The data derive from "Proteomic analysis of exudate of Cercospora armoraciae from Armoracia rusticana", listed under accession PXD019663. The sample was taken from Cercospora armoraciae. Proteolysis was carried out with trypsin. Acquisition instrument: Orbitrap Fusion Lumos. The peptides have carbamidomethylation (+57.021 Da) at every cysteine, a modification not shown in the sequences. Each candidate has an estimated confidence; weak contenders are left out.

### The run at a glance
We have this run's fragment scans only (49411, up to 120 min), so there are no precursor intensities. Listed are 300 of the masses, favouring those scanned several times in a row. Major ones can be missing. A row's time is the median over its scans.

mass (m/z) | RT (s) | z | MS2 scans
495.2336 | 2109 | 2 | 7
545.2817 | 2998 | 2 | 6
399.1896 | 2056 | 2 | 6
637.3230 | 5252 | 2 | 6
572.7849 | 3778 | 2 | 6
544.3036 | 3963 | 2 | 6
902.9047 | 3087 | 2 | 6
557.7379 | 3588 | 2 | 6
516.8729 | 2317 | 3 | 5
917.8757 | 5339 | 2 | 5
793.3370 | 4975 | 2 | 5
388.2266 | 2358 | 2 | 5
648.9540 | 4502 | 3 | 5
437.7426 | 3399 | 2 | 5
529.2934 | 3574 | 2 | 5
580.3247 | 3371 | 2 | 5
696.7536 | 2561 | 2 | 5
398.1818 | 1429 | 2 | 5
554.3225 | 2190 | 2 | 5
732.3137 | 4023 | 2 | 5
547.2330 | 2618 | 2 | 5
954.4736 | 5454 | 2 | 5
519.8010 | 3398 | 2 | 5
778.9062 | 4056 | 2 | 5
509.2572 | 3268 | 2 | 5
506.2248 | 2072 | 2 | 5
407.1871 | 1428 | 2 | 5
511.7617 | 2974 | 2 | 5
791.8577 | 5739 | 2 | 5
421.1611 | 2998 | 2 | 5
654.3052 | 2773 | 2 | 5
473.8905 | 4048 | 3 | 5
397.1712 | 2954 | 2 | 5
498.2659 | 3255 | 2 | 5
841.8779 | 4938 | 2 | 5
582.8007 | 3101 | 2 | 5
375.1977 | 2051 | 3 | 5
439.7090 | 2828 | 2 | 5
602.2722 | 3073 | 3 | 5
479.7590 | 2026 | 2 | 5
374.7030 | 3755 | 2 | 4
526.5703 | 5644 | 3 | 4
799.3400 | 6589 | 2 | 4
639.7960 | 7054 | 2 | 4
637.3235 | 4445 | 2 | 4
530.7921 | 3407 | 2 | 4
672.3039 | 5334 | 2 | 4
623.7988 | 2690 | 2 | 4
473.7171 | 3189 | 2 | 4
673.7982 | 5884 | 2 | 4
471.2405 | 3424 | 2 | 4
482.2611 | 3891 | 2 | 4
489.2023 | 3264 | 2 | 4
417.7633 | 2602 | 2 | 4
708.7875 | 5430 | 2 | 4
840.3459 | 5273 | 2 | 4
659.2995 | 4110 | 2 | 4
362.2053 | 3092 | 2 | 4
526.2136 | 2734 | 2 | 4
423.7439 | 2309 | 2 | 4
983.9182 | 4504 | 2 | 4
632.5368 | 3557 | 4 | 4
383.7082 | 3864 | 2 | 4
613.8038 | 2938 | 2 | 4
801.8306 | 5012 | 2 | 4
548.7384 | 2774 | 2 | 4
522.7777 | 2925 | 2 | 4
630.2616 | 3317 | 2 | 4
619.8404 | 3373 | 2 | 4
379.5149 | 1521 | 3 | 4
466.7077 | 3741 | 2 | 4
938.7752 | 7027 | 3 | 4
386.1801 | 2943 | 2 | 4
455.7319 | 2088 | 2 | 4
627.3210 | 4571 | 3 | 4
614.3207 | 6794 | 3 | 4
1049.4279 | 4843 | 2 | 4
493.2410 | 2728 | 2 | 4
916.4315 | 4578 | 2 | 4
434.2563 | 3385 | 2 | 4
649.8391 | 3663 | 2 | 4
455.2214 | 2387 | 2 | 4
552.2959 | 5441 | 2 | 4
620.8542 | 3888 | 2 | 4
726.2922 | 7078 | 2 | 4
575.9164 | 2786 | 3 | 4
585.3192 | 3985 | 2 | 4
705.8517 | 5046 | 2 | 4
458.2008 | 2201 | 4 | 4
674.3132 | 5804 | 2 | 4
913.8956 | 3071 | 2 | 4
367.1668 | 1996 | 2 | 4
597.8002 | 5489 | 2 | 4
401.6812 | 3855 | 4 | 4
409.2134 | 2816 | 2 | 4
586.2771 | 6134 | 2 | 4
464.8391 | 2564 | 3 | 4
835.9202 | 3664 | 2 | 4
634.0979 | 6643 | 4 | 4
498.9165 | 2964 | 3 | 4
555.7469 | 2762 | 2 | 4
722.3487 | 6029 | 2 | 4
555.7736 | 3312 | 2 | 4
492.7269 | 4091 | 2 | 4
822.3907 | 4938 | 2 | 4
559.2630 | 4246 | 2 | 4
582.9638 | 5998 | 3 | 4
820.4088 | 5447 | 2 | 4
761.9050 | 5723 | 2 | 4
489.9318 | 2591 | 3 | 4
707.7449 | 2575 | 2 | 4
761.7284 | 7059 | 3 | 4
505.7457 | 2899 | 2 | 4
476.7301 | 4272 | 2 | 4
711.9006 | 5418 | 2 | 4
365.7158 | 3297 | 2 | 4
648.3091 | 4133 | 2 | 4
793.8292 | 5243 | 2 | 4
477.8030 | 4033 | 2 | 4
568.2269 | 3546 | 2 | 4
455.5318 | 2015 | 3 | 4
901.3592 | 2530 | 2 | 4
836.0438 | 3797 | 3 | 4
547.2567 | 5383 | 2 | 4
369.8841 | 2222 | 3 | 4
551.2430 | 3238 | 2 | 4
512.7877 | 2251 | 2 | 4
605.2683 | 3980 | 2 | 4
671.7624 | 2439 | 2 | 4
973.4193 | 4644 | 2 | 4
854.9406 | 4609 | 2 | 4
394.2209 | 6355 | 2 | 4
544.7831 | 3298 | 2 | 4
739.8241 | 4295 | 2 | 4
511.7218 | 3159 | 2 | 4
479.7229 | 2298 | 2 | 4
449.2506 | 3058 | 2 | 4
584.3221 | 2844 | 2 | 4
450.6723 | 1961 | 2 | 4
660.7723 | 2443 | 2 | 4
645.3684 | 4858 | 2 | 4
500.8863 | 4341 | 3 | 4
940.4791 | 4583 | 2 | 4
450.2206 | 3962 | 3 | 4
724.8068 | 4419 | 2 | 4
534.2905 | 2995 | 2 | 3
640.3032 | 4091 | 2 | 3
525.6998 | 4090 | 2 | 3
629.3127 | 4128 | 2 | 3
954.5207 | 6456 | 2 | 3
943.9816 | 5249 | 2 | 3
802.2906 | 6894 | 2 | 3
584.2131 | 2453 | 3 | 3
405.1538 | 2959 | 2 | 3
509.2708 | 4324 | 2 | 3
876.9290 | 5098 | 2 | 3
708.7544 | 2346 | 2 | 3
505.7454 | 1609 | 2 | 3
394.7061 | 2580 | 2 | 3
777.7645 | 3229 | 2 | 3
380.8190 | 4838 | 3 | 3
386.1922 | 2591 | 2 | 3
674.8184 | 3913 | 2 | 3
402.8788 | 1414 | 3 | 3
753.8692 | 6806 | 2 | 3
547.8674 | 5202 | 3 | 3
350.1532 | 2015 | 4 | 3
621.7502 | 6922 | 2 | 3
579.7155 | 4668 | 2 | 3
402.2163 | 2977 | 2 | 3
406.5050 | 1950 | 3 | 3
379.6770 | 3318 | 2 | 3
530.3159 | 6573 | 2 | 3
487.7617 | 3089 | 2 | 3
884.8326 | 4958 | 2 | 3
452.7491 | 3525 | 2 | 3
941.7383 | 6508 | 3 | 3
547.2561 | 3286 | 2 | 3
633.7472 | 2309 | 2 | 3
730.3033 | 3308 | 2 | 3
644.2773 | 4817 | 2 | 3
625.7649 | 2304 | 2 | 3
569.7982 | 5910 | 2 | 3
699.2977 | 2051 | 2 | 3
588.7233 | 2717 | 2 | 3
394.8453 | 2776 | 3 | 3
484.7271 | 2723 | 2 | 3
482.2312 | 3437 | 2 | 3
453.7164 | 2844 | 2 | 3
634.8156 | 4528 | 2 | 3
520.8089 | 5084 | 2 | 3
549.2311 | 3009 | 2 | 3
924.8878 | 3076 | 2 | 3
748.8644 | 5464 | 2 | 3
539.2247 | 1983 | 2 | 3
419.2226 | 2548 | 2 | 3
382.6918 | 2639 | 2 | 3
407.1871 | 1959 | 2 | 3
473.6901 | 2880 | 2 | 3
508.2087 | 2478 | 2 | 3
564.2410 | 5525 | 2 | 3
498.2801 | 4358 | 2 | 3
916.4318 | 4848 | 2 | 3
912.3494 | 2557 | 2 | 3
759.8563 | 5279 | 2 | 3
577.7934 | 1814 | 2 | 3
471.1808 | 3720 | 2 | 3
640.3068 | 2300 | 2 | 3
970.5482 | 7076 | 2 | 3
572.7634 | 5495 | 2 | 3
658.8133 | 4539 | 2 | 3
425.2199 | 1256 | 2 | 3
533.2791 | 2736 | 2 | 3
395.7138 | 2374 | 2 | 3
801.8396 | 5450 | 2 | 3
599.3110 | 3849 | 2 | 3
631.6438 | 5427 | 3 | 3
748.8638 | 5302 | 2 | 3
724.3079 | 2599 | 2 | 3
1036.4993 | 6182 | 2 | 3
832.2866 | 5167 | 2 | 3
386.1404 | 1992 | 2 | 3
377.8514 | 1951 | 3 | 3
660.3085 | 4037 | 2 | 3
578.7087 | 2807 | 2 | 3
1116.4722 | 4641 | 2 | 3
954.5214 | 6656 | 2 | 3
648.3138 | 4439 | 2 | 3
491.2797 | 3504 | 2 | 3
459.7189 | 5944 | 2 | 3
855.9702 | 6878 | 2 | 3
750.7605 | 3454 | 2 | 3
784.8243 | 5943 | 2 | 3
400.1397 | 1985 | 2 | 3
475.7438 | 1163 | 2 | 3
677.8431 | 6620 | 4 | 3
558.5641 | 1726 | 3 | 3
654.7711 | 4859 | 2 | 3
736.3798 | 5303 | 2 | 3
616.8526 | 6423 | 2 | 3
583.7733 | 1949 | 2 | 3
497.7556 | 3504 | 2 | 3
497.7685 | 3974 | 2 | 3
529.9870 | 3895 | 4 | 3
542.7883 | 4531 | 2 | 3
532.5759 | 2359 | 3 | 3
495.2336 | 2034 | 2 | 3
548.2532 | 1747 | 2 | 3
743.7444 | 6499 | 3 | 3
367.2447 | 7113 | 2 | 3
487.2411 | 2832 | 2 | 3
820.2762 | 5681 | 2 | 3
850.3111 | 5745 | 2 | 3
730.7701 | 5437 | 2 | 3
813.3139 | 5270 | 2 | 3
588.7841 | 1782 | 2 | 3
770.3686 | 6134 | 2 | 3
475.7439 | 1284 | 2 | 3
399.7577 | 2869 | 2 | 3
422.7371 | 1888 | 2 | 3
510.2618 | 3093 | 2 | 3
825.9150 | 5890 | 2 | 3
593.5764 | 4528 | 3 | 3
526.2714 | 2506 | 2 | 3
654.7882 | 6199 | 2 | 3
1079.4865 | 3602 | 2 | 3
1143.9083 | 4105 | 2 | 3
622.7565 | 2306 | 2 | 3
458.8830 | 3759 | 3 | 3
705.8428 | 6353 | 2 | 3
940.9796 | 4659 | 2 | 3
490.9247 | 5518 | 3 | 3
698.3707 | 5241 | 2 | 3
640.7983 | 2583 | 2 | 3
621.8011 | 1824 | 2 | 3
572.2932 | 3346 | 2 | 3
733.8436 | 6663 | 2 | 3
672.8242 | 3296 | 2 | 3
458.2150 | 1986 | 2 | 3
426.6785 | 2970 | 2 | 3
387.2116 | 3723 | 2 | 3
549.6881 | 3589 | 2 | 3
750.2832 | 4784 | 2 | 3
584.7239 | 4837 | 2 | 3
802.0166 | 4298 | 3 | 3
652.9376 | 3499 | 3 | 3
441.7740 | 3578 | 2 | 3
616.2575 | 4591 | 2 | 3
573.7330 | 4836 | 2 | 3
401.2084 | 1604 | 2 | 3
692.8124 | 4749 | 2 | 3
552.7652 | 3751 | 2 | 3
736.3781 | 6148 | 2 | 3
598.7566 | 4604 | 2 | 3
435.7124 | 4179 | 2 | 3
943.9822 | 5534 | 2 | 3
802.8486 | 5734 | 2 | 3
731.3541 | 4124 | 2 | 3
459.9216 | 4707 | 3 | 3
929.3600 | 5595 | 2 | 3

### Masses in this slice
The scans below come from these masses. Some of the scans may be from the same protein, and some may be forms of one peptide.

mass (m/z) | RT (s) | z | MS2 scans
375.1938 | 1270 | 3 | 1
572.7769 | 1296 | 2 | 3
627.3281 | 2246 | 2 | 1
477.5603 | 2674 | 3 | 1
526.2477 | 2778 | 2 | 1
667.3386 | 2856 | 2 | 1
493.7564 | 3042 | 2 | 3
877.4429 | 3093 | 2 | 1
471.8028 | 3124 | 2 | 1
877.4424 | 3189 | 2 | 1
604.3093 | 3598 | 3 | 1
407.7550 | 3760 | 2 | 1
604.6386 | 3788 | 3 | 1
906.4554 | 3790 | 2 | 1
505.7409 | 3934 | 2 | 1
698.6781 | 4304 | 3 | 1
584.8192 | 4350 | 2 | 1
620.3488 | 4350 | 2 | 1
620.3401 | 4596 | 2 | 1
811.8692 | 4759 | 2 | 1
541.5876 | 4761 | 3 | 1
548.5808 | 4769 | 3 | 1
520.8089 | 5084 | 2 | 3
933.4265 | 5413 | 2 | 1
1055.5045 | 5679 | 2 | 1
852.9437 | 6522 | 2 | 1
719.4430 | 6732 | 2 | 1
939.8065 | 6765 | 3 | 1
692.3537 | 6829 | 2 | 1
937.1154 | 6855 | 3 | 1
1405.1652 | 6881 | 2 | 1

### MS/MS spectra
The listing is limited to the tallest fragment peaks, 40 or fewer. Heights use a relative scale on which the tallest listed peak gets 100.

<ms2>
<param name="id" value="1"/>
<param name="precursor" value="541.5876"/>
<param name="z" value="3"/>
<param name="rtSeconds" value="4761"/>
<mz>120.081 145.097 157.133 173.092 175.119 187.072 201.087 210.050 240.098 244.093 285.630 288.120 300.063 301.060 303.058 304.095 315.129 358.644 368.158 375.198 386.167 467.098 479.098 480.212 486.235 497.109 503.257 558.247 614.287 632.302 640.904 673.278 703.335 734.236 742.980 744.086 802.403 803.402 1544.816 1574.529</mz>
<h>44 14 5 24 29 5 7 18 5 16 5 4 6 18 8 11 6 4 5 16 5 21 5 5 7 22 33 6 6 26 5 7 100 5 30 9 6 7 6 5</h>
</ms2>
Peak annotations: 120.081 [imm(F)], 145.097 [a2], 173.092 [b2], 175.119 [y1], 187.072 [internal AD], 201.087 [internal AE], 244.093 [internal DQ], 288.120 [b3], 315.129 [internal ADQ], 375.198 [y3], 386.167 [internal ADQA], 486.235 [y4-NH3], 503.257 [y4], 558.247 [b6], 614.287 [y5-H2O], 632.302 [y5], 673.278 [b7], 703.335 [y6], 802.403 [y7], 803.402 [y7 13C]
Best match: TADQAADFVAEQAER at M+1
How sure: secure, 99%

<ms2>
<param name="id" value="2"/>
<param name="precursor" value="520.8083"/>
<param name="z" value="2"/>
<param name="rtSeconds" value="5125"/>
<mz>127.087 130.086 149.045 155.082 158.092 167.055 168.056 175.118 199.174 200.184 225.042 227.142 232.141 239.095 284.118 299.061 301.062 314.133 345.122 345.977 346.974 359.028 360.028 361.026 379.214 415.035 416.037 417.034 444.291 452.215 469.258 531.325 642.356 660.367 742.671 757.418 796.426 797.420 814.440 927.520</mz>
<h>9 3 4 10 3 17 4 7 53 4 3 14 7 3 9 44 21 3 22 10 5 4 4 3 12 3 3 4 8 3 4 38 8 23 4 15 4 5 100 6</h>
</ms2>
Peak annotations: 127.087 [internal GP-CO], 155.082 [internal GP], 158.092 [y1-NH3], 175.118 [y1], 232.141 [y2], 314.133 [internal PES], 379.214 [y7(2+)], 444.291 [y4], 531.325 [y5], 642.356 [y6-H2O], 660.367 [y6], 757.418 [y7], 796.426 [y8-H2O], 797.420 [y8-NH3], 814.440 [y8], 927.520 [y9]
Best match: LIGPESVLGR
How sure: secure, 99%

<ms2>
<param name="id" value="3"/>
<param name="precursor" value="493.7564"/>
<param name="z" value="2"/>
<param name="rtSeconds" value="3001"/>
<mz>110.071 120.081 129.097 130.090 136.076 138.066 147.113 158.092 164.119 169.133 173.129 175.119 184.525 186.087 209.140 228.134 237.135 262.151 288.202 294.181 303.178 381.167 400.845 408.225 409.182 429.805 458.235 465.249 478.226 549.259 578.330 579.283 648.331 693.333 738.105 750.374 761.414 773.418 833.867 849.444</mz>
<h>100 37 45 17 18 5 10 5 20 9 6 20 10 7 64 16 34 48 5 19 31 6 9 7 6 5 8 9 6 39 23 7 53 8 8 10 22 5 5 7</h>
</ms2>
Peak annotations: 110.071 [imm(H)], 120.081 [imm(F)], 147.113 [y1], 209.140 [a2], 237.135 [b2], 294.181 [y2], 408.225 [y3], 409.182 [b4], 465.249 [y4], 578.330 [y5], 579.283 [b6], 693.333 [b7], 750.374 [y7], 849.444 [y8]
Best match: HVGDLGNFK
How sure: secure, 99%

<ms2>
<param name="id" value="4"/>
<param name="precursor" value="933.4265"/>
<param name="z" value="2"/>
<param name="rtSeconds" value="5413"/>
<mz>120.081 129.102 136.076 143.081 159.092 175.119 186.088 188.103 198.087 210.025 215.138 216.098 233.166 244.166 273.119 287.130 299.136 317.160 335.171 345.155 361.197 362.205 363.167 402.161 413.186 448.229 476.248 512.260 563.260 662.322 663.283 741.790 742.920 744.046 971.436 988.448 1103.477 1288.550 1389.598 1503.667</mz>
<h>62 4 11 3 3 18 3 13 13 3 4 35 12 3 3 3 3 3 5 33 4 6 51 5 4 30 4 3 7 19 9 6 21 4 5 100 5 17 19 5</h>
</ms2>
Peak annotations: 120.081 [imm(F)], 159.092 [imm(W)], 175.119 [y1], 186.088 [internal GQ], 188.103 [a2], 198.087 [b2-H2O], 215.138 [internal IT], 216.098 [b2], 335.171 [a3], 345.155 [b3-H2O], 361.197 [y2], 362.205 [internal TFI], 363.167 [b3], 402.161 [internal TGQD], 448.229 [y3], 476.248 [b4], 563.260 [y4], 662.322 [y5], 988.448 [y8], 1103.477 [y9], 1288.550 [y11], 1389.598 [y12]
Best match: NTFITGQDPNDVDSWR at M+1
How sure: secure, 99%

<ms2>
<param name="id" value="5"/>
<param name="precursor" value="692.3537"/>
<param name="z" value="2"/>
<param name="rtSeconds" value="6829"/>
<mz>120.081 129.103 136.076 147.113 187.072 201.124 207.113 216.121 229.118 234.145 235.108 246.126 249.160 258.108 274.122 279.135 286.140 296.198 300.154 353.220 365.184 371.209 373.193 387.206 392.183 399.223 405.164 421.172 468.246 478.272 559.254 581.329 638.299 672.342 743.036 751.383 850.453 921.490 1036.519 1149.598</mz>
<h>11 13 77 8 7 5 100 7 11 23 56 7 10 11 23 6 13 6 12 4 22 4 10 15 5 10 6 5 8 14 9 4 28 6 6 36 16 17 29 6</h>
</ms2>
Peak annotations: 129.103 [y1-H2O], 136.076 [imm(Y)], 147.113 [y1], 187.072 [internal DA], 201.124 [internal ID-CO], 207.113 [a2], 229.118 [internal ID], 234.145 [y2], 235.108 [b2], 246.126 [internal LC-CO], 274.122 [internal LC], 286.140 [internal DAV], 300.154 [internal IDA], 365.184 [y3], 373.193 [internal VLC], 387.206 [internal LCL], 392.183 [internal YID], 399.223 [internal IDAV], 405.164 [internal CLM], 478.272 [y4], 638.299 [y5], 751.383 [y6], 850.453 [y7], 921.490 [y8], 1036.519 [y9], 1149.598 [y10]
Best match: AYIDAVLCLMSK
How sure: secure, 99%

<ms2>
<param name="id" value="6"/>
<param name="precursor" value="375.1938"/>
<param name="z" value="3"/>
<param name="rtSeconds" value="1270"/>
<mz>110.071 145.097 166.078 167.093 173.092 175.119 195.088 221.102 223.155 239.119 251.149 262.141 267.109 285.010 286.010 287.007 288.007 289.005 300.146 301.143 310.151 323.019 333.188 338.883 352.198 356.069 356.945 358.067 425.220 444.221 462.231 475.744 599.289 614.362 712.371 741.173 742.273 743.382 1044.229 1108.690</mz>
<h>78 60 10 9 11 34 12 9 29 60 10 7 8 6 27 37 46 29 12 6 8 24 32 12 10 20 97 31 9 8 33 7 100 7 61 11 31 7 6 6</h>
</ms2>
Peak annotations: 110.071 [imm(H)], 145.097 [a2], 173.092 [b2], 175.119 [y1], 223.155 [internal HI-CO], 251.149 [internal HI], 267.109 [internal HE], 300.146 [y5(2+)], 310.151 [internal ATH], 333.188 [y3], 352.198 [internal THI], 425.220 [y7(2+)], 444.221 [y4-H2O], 462.231 [y4], 475.744 [y8(2+)], 599.289 [y5], 712.371 [y6]
Best match: TATHIHESAR at M+1
How sure: secure, 99%

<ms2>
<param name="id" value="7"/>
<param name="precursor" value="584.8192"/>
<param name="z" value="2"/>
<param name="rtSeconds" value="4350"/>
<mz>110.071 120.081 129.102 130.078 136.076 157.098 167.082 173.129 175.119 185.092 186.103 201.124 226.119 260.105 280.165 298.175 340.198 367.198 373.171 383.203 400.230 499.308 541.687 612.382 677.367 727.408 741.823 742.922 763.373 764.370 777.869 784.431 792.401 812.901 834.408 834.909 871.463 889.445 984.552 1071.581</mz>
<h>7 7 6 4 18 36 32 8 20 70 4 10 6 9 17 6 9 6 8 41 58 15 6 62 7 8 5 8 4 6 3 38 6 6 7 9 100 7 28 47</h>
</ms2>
Peak annotations: 157.098 [a2], 167.082 [b2-H2O], 173.129 [internal SI-CO], 175.119 [y1], 185.092 [b2], 201.124 [internal SI], 226.119 [internal PGA], 280.165 [b3-H2O], 298.175 [b3], 367.198 [b4-H2O], 373.171 [internal ISGD], 383.203 [y4-NH3], 400.230 [y4], 612.382 [y6], 727.408 [y7], 784.431 [y8], 871.463 [y9], 984.552 [y10], 1071.581 [y11]
Best match: PSISGDLVPGAR
How sure: secure, 99%

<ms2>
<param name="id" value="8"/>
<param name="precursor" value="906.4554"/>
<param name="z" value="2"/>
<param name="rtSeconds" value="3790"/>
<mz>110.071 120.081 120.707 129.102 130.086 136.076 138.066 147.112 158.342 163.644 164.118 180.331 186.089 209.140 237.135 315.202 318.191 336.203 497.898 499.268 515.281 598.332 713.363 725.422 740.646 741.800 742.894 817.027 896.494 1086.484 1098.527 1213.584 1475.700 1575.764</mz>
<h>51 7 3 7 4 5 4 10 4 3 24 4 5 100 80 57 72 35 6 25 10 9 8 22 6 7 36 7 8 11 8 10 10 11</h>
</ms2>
Peak annotations: 110.071 [imm(H)], 129.102 [y1-H2O], 130.086 [y1-NH3], 136.076 [imm(Y)], 147.112 [y1], 209.140 [a2], 237.135 [b2], 315.202 [y3], 318.191 [b3-H2O], 336.203 [b3], 499.268 [b4], 515.281 [y5], 598.332 [b5], 713.363 [b6], 725.422 [y7], 896.494 [y9], 1086.484 [b10], 1098.527 [y11], 1213.584 [y12], 1475.700 [y14], 1575.764 [b15-H2O]
Best match: HVVYVDSN(deam)GNPIAEPAK at M+1
How sure: probable, 85%
Not ruled out: something else - outside chance, 15%

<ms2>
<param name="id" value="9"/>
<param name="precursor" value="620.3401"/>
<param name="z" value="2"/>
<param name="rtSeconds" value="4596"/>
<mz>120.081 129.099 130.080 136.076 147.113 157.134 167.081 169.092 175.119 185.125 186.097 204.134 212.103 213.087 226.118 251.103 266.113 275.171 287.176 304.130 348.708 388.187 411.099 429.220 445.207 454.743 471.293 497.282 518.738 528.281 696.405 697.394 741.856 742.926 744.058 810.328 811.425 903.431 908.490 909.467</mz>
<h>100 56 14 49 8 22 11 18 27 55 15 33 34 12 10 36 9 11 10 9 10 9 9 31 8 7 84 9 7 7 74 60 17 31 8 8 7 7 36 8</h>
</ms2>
Peak annotations: 120.081 [imm(F)], 147.113 [y1], 157.134 [a2], 185.125 [b2], 204.134 [y2], 213.087 [internal PN(deam)], 226.118 [internal PQ], 275.171 [y3], 348.708 [y7(2+)], 454.743 [y9(2+)], 471.293 [y5], 528.281 [y10(2+)], 696.405 [y7], 811.425 [y8], 908.490 [y9]
Best match: IAFPN(deam)PQPVAGK
How sure: probable, 95%

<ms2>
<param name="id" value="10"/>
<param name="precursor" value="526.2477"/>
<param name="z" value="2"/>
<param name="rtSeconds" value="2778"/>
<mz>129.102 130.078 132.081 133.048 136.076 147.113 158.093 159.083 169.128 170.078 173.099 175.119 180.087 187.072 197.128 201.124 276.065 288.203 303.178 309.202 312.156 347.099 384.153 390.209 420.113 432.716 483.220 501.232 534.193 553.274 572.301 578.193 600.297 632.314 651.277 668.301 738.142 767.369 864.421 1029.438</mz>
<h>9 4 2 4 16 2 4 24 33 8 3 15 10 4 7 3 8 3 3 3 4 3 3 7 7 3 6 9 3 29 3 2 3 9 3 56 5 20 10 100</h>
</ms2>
Peak annotations: 136.076 [imm(Y)], 158.093 [y1-NH3], 175.119 [y1], 187.072 [b2], 303.178 [y3], 312.156 [internal PVD], 390.209 [y4], 432.716 [y8(2+)], 553.274 [y5], 651.277 [y6-NH3], 668.301 [y6], 767.369 [y7], 864.421 [y8]
Best match: DAPVDYSGAR at M+1
How sure: secure, 99%

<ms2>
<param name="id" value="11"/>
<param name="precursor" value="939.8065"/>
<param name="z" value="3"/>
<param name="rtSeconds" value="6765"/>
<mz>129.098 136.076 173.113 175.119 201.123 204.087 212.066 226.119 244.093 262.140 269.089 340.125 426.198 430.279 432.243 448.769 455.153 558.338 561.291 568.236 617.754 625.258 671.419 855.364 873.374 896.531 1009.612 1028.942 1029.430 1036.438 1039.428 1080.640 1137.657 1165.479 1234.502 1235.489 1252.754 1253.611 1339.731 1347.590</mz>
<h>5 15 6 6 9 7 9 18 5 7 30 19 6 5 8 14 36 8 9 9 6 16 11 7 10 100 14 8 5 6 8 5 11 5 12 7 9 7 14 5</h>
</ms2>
Peak annotations: 136.076 [imm(Y)], 175.119 [y1], 201.123 [a2], 226.119 [internal PQ], 244.093 [internal N(deam)GA], 430.279 [y4], 448.769 [y8(2+)], 558.338 [y5], 617.754 [b11-H2O(2+)], 671.419 [y6], 855.364 [b8-H2O], 873.374 [b8], 896.531 [y8], 1009.612 [y9], 1036.438 [b9], 1165.479 [b10], 1234.502 [b11-H2O], 1339.731 [y13], 1347.590 [b12-H2O]
Best match: EVTDHYGAYESILSN(deam)GALPQIQALAR
How sure: probable, 90%

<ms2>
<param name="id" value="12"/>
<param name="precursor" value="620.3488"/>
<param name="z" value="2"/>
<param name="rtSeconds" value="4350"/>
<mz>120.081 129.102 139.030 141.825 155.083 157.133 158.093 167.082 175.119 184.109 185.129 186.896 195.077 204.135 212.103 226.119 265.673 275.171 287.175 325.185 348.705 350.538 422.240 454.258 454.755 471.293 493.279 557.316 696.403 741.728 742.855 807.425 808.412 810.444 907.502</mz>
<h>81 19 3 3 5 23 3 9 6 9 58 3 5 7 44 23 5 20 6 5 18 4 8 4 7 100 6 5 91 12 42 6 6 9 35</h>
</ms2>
Peak annotations: 120.081 [imm(F)], 129.102 [y1-H2O], 157.133 [a2], 184.109 [internal PN-CO], 185.129 [b2], 204.135 [y2], 212.103 [internal PN], 226.119 [internal PQ], 275.171 [y3], 325.185 [internal QPV], 348.705 [y7(2+)], 422.240 [internal PQPV], 454.258 [y9(2+)], 471.293 [y5], 493.279 [internal PQPVA], 696.403 [y7], 810.444 [y8], 907.502 [y9]
Best match: IAFPNPQPVAGK at M+1
How sure: secure, 99%

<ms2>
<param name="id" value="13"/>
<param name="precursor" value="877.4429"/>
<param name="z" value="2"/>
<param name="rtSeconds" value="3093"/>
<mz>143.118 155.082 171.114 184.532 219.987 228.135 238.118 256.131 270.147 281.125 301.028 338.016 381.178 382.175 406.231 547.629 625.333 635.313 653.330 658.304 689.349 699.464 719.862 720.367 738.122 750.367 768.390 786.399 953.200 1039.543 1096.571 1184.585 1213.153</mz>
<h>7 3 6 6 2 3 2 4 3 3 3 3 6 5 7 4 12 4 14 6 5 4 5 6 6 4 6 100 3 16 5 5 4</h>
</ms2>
Peak annotations: 143.118 [a2], 155.082 [internal PG], 171.114 [b2], 228.135 [b3], 238.118 [internal PGT-H2O], 256.131 [internal PGT], 381.178 [internal PPAD], 406.231 [y4], 689.349 [y7], 719.862 [y16(2+)], 720.367 [y16(2+) 13C], 768.390 [y8-H2O], 786.399 [y8], 1039.543 [y11], 1096.571 [y12]
Best match: AVGSPGTSGPGVPPADATSK at M+1
How sure: probable, 90%

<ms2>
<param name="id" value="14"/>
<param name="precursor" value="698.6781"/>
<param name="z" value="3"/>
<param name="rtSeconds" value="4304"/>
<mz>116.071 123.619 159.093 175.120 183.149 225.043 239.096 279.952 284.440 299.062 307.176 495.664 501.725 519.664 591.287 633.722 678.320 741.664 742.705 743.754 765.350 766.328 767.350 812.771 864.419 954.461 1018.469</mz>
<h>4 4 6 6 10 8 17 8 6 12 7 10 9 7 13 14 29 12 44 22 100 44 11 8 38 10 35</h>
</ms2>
Peak annotations: 175.120 [y1], 591.287 [y5], 678.320 [y6], 765.350 [y7], 864.419 [y8], 1018.469 [b9]
Best match: LLM(ox)YHGTADPLVSSSNSQR at M+2
How sure: probable, 90%

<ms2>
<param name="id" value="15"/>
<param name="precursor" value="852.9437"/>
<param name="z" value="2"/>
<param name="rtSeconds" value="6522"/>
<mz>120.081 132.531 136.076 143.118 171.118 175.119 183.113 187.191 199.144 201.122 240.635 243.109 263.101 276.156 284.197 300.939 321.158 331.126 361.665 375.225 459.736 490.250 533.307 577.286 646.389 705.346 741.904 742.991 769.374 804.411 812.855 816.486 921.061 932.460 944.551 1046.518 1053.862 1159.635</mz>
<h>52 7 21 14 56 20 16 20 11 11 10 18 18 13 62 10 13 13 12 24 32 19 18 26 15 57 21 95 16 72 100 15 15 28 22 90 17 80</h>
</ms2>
Peak annotations: 120.081 [imm(F)], 143.118 [a2], 276.156 [y2], 284.197 [b3], 331.126 [internal QSD], 375.225 [y3], 490.250 [y4], 577.286 [y5], 705.346 [y6], 804.411 [y7], 932.460 [y8], 1046.518 [y9]
Best match: IGIFDINQVQSDVEK
How sure: secure, 99%

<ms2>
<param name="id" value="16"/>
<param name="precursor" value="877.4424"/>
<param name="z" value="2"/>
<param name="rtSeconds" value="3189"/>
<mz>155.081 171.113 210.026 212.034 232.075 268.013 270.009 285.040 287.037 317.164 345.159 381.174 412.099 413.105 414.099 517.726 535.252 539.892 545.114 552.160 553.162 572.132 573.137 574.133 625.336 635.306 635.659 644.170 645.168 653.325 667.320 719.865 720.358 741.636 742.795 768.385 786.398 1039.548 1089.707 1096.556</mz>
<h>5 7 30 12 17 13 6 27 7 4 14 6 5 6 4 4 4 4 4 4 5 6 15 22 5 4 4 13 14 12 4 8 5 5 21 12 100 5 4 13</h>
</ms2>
Peak annotations: 171.113 [b2], 719.865 [y16(2+)], 768.385 [y8-H2O], 786.398 [y8], 1039.548 [y11], 1096.556 [y12]
Best match: AVGSPGTSGPGVPPADATSK at M+1
How sure: favoured, 80%
Not ruled out: something else - outside chance, 20%

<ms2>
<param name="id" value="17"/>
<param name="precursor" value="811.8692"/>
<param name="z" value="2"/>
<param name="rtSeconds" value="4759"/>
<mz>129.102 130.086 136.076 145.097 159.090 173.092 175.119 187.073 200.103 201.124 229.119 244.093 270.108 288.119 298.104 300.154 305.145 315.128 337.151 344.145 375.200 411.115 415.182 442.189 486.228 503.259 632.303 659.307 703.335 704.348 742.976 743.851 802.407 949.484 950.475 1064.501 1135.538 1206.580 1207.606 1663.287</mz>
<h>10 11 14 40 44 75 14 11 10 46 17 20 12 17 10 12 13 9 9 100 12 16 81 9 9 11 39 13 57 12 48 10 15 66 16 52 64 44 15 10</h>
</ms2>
Peak annotations: 145.097 [a2], 173.092 [b2], 175.119 [y1], 187.073 [internal AD], 200.103 [internal QA], 270.108 [b3-H2O], 288.119 [b3], 300.154 [internal VAE], 375.200 [y3], 486.228 [y4-NH3], 503.259 [y4], 632.303 [y5], 659.307 [y12-H2O(2+)], 703.335 [y6], 802.407 [y7], 949.484 [y8], 1064.501 [y9], 1135.538 [y10], 1206.580 [y11]
Best match: TADQ(deam)AADFVAEQAER
How sure: favoured, 80%
Not ruled out: TADQAADFVAEQAER at M+1 - outside chance, 10%
The 1 Da shift has two readings: isotope or deamidation.

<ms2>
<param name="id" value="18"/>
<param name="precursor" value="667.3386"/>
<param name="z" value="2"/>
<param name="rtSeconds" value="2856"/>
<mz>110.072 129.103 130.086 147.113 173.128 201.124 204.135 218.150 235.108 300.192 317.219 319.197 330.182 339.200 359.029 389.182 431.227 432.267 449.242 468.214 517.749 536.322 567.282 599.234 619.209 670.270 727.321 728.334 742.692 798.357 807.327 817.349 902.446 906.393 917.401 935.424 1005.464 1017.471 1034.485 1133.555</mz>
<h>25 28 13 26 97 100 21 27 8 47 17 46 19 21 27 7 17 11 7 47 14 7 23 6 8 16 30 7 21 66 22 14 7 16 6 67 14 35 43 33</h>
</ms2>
Peak annotations: 110.072 [imm(H)], 129.103 [y1-H2O], 130.086 [y1-NH3], 147.113 [y1], 173.128 [a2], 201.124 [b2], 204.135 [y2], 300.192 [b3], 317.219 [y3], 468.214 [y9(2+)], 517.749 [y10(2+)], 536.322 [b5], 567.282 [y11(2+)], 727.321 [y7], 798.357 [y8], 917.401 [y9-H2O], 935.424 [y9], 1017.471 [b10], 1034.485 [y10], 1133.555 [y11]
Best match: TVVVHAGTDDLGK with a sodium ion in place of a proton (+21.982 Da) (unlocalised)
How sure: probable, 90%

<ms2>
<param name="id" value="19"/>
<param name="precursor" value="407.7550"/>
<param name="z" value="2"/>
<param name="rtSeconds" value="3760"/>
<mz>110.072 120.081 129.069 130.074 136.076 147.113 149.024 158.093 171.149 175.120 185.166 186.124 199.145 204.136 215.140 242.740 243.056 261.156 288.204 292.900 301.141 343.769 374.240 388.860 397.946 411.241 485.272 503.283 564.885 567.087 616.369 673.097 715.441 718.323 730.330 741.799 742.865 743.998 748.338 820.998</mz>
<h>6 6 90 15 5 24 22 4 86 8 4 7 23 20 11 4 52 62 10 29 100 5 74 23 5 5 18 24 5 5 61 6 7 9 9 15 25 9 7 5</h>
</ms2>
Peak annotations: 147.113 [y1], 171.149 [a2], 186.124 [y2-H2O], 199.145 [b2], 204.136 [y2], 261.156 [y3], 374.240 [y4], 485.272 [y5-H2O], 503.283 [y5], 616.369 [y6], 715.441 [y7]
Best match: VVLELGGK
How sure: secure, 99%

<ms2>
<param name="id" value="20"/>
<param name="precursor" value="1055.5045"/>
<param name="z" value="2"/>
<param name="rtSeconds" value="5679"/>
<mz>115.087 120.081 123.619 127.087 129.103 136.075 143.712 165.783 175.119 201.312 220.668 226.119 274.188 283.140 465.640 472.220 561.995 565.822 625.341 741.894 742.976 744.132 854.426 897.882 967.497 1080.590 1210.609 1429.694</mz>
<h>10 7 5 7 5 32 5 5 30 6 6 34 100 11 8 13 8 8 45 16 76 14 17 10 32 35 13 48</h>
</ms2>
Peak annotations: 136.075 [imm(Y)], 175.119 [y1], 226.119 [internal PQ], 274.188 [y2], 283.140 [internal GPQ], 625.341 [y5], 967.497 [y8], 1080.590 [y9], 1429.694 [y12]
Best match: YAGPQYGYELINDHVDVR at M+1
How sure: probable, 90%

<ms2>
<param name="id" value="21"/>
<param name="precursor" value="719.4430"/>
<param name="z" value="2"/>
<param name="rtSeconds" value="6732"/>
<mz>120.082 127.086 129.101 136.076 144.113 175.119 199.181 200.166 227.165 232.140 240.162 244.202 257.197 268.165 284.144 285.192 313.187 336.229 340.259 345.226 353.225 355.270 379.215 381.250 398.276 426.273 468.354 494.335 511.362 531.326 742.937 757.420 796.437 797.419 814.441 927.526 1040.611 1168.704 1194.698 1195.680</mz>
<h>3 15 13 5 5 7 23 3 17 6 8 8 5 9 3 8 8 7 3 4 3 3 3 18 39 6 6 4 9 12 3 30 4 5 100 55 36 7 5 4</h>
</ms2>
Relative to scan 2, the neutral mass is about 397.27 Da heavier. Shared peaks include that scan's y1, y2, y5, y7, y7(2+), y8 and y9.
Peak annotations: 129.101 [a1], 175.119 [y1], 232.140 [y2], 268.165 [internal IGP], 345.226 [y3], 355.270 [internal IKL], 379.215 [y7(2+)], 381.250 [b3-NH3], 398.276 [b3], 468.354 [internal IKLI], 494.335 [b4-NH3], 511.362 [b4], 531.326 [y5], 757.420 [y7], 796.437 [y8-H2O], 797.419 [y8-NH3], 814.441 [y8], 927.526 [y9], 1040.611 [y10], 1168.704 [y11]
Best match: (carb)-LIKLIGPESVLGR
How sure: probable, 90%

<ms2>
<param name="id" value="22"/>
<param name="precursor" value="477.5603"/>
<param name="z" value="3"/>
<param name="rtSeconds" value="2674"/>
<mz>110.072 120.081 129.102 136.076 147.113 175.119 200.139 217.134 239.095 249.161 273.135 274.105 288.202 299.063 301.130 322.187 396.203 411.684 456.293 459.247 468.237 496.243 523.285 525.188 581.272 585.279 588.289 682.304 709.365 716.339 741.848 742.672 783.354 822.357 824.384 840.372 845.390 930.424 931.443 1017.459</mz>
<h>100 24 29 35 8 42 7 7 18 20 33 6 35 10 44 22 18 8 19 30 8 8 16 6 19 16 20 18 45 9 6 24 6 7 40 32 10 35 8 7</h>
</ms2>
Peak annotations: 110.072 [imm(H)], 120.081 [imm(F)], 136.076 [imm(Y)], 175.119 [y1], 273.135 [a2], 301.130 [b2], 322.187 [y2], 396.203 [b3-H2O], 459.247 [y3], 585.279 [b5], 588.289 [y4], 845.390 [y6]
Best match: HYIGNEQEHFR at M+1
How sure: secure, 99%

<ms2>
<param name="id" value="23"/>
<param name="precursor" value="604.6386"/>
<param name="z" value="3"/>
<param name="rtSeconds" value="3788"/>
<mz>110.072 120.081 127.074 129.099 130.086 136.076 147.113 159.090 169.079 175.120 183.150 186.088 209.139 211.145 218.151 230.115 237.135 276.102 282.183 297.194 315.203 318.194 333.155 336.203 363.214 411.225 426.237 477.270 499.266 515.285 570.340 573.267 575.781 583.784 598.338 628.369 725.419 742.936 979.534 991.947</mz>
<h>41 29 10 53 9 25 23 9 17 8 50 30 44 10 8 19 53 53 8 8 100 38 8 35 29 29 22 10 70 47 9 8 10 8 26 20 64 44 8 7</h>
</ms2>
Peak annotations: 110.072 [imm(H)], 130.086 [y1-NH3], 136.076 [imm(Y)], 147.113 [y1], 183.150 [internal PI-CO], 209.139 [a2], 211.145 [internal PI], 218.151 [y2], 237.135 [b2], 282.183 [internal PIA], 297.194 [y3-H2O], 315.203 [y3], 318.194 [b3-H2O], 336.203 [b3], 363.214 [y7(2+)], 411.225 [y8-H2O(2+)], 426.237 [y4-H2O], 499.266 [b4], 515.285 [y5], 570.340 [a5], 598.338 [b5], 628.369 [y6], 725.419 [y7]
Best match: HVVYVDSN(deam)GNPIAEPAK at M+1
How sure: favoured, 80%
Not ruled out: HVVYVDSNGN(deam)PIAEPAK at M+1 - outside chance, 10%

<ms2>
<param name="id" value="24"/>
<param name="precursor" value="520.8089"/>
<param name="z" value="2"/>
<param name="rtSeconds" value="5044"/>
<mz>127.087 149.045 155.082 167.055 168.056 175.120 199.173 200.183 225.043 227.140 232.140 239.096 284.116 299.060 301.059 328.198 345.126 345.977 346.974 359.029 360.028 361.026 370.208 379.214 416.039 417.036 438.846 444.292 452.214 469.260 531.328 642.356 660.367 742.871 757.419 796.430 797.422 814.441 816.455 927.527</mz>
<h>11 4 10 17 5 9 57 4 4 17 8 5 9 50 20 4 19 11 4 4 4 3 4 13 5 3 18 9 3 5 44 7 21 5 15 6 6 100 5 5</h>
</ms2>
The same precursor as scan 2. Recurring here: scan 2's y2, y4, y5, y6, y7, y7(2+), y8 and y9.
Peak annotations: 127.087 [internal GP-CO], 155.082 [internal GP], 175.120 [y1], 232.140 [y2], 328.198 [y3-NH3], 370.208 [y7-H2O(2+)], 379.214 [y7(2+)], 444.292 [y4], 531.328 [y5], 642.356 [y6-H2O], 660.367 [y6], 757.419 [y7], 796.430 [y8-H2O], 797.422 [y8-NH3], 814.441 [y8], 927.527 [y9]
Best match: LIGPESVLGR
How sure: secure, 99%

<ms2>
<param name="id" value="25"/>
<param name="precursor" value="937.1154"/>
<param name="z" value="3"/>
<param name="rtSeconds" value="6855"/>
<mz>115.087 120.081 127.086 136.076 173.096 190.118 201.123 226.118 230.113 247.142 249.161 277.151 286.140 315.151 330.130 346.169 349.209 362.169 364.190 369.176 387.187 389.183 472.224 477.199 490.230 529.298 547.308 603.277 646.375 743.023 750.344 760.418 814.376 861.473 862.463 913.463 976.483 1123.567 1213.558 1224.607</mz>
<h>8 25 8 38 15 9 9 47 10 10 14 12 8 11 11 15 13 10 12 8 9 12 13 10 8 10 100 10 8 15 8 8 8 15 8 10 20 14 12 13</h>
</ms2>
Peak annotations: 120.081 [imm(F)], 136.076 [imm(Y)], 226.118 [internal PQ], 247.142 [internal FV], 286.140 [b3], 330.130 [internal VDD], 349.209 [y3], 362.169 [internal FVD], 369.176 [b4-H2O], 387.187 [b4], 389.183 [internal PQY], 477.199 [internal FVDD], 490.230 [internal PQYT], 529.298 [y5-H2O], 547.308 [y5], 603.277 [b6-H2O], 646.375 [y6], 750.344 [b7-H2O], 760.418 [y7], 861.473 [y8], 976.483 [y9], 1123.567 [y10], 1224.607 [y11]
Best match: N(deam)GLTSFFVDDVPQYTFDTNVPTTTK at M+1
How sure: probable, 90%

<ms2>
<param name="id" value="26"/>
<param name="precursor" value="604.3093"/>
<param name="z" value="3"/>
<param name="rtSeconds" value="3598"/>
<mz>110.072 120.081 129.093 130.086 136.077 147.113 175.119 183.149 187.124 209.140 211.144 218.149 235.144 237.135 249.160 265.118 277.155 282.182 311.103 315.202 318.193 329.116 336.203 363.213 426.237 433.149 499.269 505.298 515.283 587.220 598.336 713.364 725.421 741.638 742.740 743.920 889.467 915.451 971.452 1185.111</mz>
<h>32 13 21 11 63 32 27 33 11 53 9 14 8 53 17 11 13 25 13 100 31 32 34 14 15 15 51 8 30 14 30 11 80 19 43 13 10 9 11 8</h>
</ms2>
Peak annotations: 110.072 [imm(H)], 130.086 [y1-NH3], 136.077 [imm(Y)], 147.113 [y1], 183.149 [internal PI-CO], 209.140 [a2], 211.144 [internal PI], 218.149 [y2], 237.135 [b2], 282.182 [internal PIA], 315.202 [y3], 318.193 [b3-H2O], 336.203 [b3], 363.213 [y7(2+)], 426.237 [y4-H2O], 499.269 [b4], 515.283 [y5], 598.336 [b5], 713.364 [b6], 725.421 [y7], 971.452 [b9]
Best match: HVVYVDSNGNPIAEPAK at M+1
How sure: secure, 98%

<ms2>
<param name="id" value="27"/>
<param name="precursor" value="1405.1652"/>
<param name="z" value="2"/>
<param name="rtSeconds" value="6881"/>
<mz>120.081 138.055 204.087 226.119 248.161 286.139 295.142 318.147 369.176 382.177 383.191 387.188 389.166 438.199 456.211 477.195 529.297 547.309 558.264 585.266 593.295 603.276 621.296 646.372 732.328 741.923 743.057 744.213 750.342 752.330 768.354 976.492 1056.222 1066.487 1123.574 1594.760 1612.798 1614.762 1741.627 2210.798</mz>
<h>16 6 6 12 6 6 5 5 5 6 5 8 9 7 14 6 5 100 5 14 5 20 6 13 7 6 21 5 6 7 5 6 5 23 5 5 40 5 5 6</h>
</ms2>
Peak annotations: 120.081 [imm(F)], 226.119 [internal PQ], 248.161 [y2], 286.139 [b3], 295.142 [internal FF], 369.176 [b4-H2O], 382.177 [internal SFF], 387.188 [b4], 456.211 [b5-H2O], 477.195 [internal FVDD], 529.297 [y5-H2O], 547.309 [y5], 593.295 [a6], 603.276 [b6-H2O], 621.296 [b6], 646.372 [y6], 750.342 [b7-H2O], 752.330 [internal PQYTFD], 768.354 [b7], 976.492 [y9], 1123.574 [y10], 1594.760 [y14-H2O], 1612.798 [y14]
Best match: N(deam)GLTSFFVDDVPQYTFDTNVPTTTK at M+1
How sure: probable, 90%

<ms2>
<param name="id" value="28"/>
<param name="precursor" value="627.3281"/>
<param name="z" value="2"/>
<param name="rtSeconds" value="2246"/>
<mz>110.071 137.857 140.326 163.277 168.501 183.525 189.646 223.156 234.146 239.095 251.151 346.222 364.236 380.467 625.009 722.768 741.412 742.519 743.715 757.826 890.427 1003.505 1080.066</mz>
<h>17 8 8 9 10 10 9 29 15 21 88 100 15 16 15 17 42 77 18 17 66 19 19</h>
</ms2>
Peak annotations: 110.071 [imm(H)], 223.156 [a2], 234.146 [y2], 251.151 [b2], 346.222 [b3-H2O], 364.236 [b3], 890.427 [y9], 1003.505 [y10]
Best match: HLIPSAQSGESK
How sure: favoured, 80%
Not ruled out: something else - outside chance, 20%

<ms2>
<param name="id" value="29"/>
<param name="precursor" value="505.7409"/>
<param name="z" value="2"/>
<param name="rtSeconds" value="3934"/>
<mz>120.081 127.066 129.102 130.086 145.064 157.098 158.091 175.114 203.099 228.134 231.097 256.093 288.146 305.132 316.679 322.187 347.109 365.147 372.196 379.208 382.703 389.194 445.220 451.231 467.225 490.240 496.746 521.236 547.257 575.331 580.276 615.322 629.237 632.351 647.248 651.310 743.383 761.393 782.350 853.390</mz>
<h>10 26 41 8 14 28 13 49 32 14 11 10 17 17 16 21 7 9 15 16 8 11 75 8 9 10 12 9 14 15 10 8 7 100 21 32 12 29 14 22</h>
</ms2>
Peak annotations: 120.081 [imm(F)], 129.102 [a2], 157.098 [b2], 158.091 [y1-NH3], 228.134 [b3], 322.187 [y2], 451.231 [y3], 580.276 [y4], 651.310 [y5], 782.350 [y6], 853.390 [y7]
Best match: GVAMAEEFR at M+1
How sure: probable, 90%

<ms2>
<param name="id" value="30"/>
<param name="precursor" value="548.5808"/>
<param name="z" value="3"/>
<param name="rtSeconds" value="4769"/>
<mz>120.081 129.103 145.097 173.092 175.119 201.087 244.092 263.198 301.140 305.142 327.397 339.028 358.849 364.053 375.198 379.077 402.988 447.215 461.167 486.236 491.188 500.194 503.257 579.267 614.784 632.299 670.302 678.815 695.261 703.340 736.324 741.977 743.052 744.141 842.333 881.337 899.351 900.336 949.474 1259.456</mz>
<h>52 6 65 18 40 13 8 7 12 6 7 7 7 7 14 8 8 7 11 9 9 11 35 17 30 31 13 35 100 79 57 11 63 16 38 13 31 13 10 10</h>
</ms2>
Peak annotations: 120.081 [imm(F)], 145.097 [a2], 173.092 [b2], 175.119 [y1], 201.087 [internal AE], 244.092 [internal DQ], 375.198 [y3], 486.236 [y4-NH3], 503.257 [y4], 579.267 [y10(2+)], 614.784 [y11(2+)], 632.299 [y5], 670.302 [y12-NH3(2+)], 678.815 [y12(2+)], 695.261 [b7], 703.340 [y6], 736.324 [y13(2+)], 842.333 [b8], 949.474 [y8]
Best match: TADQAADFVAEQAER plus a sodium ion in place of a proton (+21.982 Da), site not determined
How sure: probable, 90%

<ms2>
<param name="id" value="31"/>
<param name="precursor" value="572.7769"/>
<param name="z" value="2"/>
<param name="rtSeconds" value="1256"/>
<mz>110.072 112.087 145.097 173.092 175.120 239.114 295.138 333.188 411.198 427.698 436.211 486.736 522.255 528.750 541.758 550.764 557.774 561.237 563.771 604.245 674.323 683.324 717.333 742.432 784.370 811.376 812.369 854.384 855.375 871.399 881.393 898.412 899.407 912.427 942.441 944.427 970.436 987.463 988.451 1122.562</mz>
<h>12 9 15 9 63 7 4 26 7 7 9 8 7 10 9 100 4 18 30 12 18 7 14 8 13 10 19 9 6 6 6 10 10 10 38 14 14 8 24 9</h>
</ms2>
Peak annotations: 110.072 [imm(H)], 112.087 [imm(R-NH3)], 145.097 [a2], 173.092 [b2], 175.120 [y1], 239.114 [internal TH], 333.188 [y3], 411.198 [b4], 427.698 [y7-NH3(2+)], 436.211 [y7(2+)], 486.736 [y8(2+)], 522.255 [y9(2+)], 563.771 [p-H2O(2+)], 604.245 [y5-NH3], 717.333 [y6-NH3], 784.370 [a7], 812.369 [b7], 854.384 [y7-NH3], 871.399 [a8], 881.393 [b8-H2O], 899.407 [b8], 942.441 [a9], 970.436 [b9]
Best match: TATHIHESAR + a sodium ion in place of a proton (+21.982 Da) (site open)
How sure: probable, 90%

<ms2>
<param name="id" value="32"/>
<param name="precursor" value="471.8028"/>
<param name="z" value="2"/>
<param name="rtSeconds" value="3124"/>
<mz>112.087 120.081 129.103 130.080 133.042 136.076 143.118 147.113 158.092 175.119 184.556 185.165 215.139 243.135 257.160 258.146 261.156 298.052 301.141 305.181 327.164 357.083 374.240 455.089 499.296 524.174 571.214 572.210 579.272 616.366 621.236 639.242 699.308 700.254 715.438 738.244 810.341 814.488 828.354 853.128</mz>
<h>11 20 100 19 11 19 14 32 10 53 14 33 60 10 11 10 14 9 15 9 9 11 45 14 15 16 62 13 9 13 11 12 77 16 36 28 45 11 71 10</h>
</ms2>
Relative to scan 19, the neutral mass is about 128.10 Da heavier. Recurring here: scan 19's y1, y3, y4, y6 and y7.
Peak annotations: 129.103 [y1-H2O], 147.113 [y1], 261.156 [y3], 374.240 [y4], 616.366 [y6], 715.438 [y7]
Best match: KVVLELGGK
How sure: secure, 99%

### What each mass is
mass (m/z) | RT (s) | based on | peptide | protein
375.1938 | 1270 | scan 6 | TATHIHESAR at M+1 | CHRD domain-containing protein (A0A2G5HLA9)
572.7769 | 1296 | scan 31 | TATHIHESAR, carrying a sodium ion in place of a proton (+21.982 Da) at an undetermined site | CHRD domain-containing protein (A0A2G5HLA9)
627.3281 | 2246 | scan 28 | HLIPSAQSGESK (uncertain) | 14-3-3 domain-containing protein (A0A9P3CNB3), if the peptide is right
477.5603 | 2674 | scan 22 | HYIGNEQEHFR at M+1 | beta-glucosidase (A0A9P3L1P9)
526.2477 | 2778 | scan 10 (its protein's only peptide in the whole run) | DAPVDYSGAR at M+1 | Protein disulfide-isomerase (A0A9P3C804) (rests on one peptide)
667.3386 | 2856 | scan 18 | TVVVHAGTDDLGK + a sodium ion in place of a proton (+21.982 Da) (site open) | Superoxide dismutase [Cu-Zn] (A0A9P3FEZ1)
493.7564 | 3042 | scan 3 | HVGDLGNFK | Superoxide dismutase [Cu-Zn] (A0A9P3FEZ1)
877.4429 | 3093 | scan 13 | AVGSPGTSGPGVPPADATSK at M+1 | GH16 domain-containing protein (A0A9P3CGR1)
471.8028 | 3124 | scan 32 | KVVLELGGK | aldehyde dehydrogenase (NAD(+)) (A0A9P3CM91)
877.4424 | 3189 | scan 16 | AVGSPGTSGPGVPPADATSK at M+1 (uncertain) | GH16 domain-containing protein (A0A9P3CGR1), if the peptide is right
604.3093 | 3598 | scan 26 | HVVYVDSNGNPIAEPAK at M+1 | a variant or close relative of Cell surface mannoprotein MP65 (A0A2G5HGC0)
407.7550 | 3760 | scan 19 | VVLELGGK | aldehyde dehydrogenase (NAD(+)) (A0A9P3CM91)
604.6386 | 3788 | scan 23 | HVVYVDSN(deam)GNPIAEPAK at M+1 (uncertain) | a variant or close relative of Cell surface mannoprotein MP65 (A0A2G5HGC0)
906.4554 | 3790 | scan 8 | HVVYVDSN(deam)GNPIAEPAK at M+1 | a variant or close relative of Cell surface mannoprotein MP65 (A0A2G5HGC0)
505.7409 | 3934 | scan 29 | GVAMAEEFR at M+1 | beta-glucosidase (A0A9P3L1P9)
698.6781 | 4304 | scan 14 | LLM(ox)YHGTADPLVSSSNSQR at M+2 | Carboxylic ester hydrolase (A0A2G5I8Y9)
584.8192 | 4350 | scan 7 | PSISGDLVPGAR | Tyrosinase copper-binding domain-containing protein (A0A9P3FCU3)
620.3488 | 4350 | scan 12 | IAFPNPQPVAGK at M+1 | CHRD domain-containing protein (A0A2G5HLA9)
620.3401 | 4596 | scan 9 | IAFPN(deam)PQPVAGK | CHRD domain-containing protein (A0A2G5HLA9)
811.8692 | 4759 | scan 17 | TADQ(deam)AADFVAEQAER (uncertain) | Cell surface mannoprotein MP65 (A0A2G5HGC0)
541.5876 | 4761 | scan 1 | TADQAADFVAEQAER at M+1 | Cell surface mannoprotein MP65 (A0A2G5HGC0)
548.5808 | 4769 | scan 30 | TADQAADFVAEQAER + a sodium ion in place of a proton (+21.982 Da) (site open) | Cell surface mannoprotein MP65 (A0A2G5HGC0)
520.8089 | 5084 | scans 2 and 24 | LIGPESVLGR | Superoxide dismutase [Cu-Zn] (A0A9P3FEZ1)
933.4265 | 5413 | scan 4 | NTFITGQDPNDVDSWR at M+1 | Carboxylic ester hydrolase (A0A2G5I8Y9)
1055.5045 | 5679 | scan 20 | YAGPQYGYELINDHVDVR at M+1 | beta-glucosidase (A0A9P3L1P9)
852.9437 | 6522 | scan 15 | IGIFDINQVQSDVEK | Cell surface mannoprotein MP65 (A0A2G5HGC0)
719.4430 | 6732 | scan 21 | (carb)-LIKLIGPESVLGR | Superoxide dismutase [Cu-Zn] (A0A9P3FEZ1)
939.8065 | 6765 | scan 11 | EVTDHYGAYESILSN(deam)GALPQIQALAR | beta-glucosidase (A0A9P3L1P9)
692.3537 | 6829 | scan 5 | AYIDAVLCLMSK | Tyrosinase copper-binding domain-containing protein (A0A9P3FCU3)
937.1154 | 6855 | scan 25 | N(deam)GLTSFFVDDVPQYTFDTNVPTTTK at M+1 | GH16 domain-containing protein (A0A9P3CGR1)
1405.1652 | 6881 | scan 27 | N(deam)GLTSFFVDDVPQYTFDTNVPTTTK at M+1 | GH16 domain-containing protein (A0A9P3CGR1)

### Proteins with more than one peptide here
- Scans 1, 8, 15, 17, 23, 26 and 30: 3 peptides of Cell surface mannoprotein MP65 (CB0940_09939, A0A2G5HGC0, Cercospora beticola) or of its close relatives.
- Scans 2, 3, 18, 21 and 24: 4 peptides of Superoxide dismutase [Cu-Zn] (CKM354_000811200, A0A9P3FEZ1, Cercospora kikuchii). These scans cover residues 106-114 and 129-154 of its 179 residues.
- Scans 4 and 14: 2 peptides of Carboxylic ester hydrolase (CB0940_01470, A0A2G5I8Y9, Cercospora beticola). These scans cover residues 536-554 and 655-670 of its 696 residues.
- Scans 5 and 7: 2 peptides of Tyrosinase copper-binding domain-containing protein (CKM354_000586300, A0A9P3FCU3, Cercospora kikuchii). These scans cover residues 99-122 of its 434 residues.
- Scans 6, 9, 12 and 31: 2 peptides of CHRD domain-containing protein (CB0940_04941, A0A2G5HLA9, Cercospora beticola). These scans cover residues 115-124 and 132-143 of its 213 residues.
- Scans 11, 20, 22 and 29: 4 peptides of beta-glucosidase (CKM354_001277600, A0A9P3L1P9, Cercospora kikuchii). These scans cover residues 153-161, 218-228, 400-417 and 502-527 of its 894 residues.
- Scans 13, 25 and 27: 2 peptides of GH16 domain-containing protein (CKM354_000175800, A0A9P3CGR1, Cercospora kikuchii). These scans cover residues 164-183 and 193-217 of its 257 residues. Scan 16 may belong here too.
- Scans 19 and 32: 2 peptides of aldehyde dehydrogenase (NAD(+)) (CKM354_001019500, A0A9P3CM91, Cercospora kikuchii). These scans cover residues 251-259 of its 500 residues.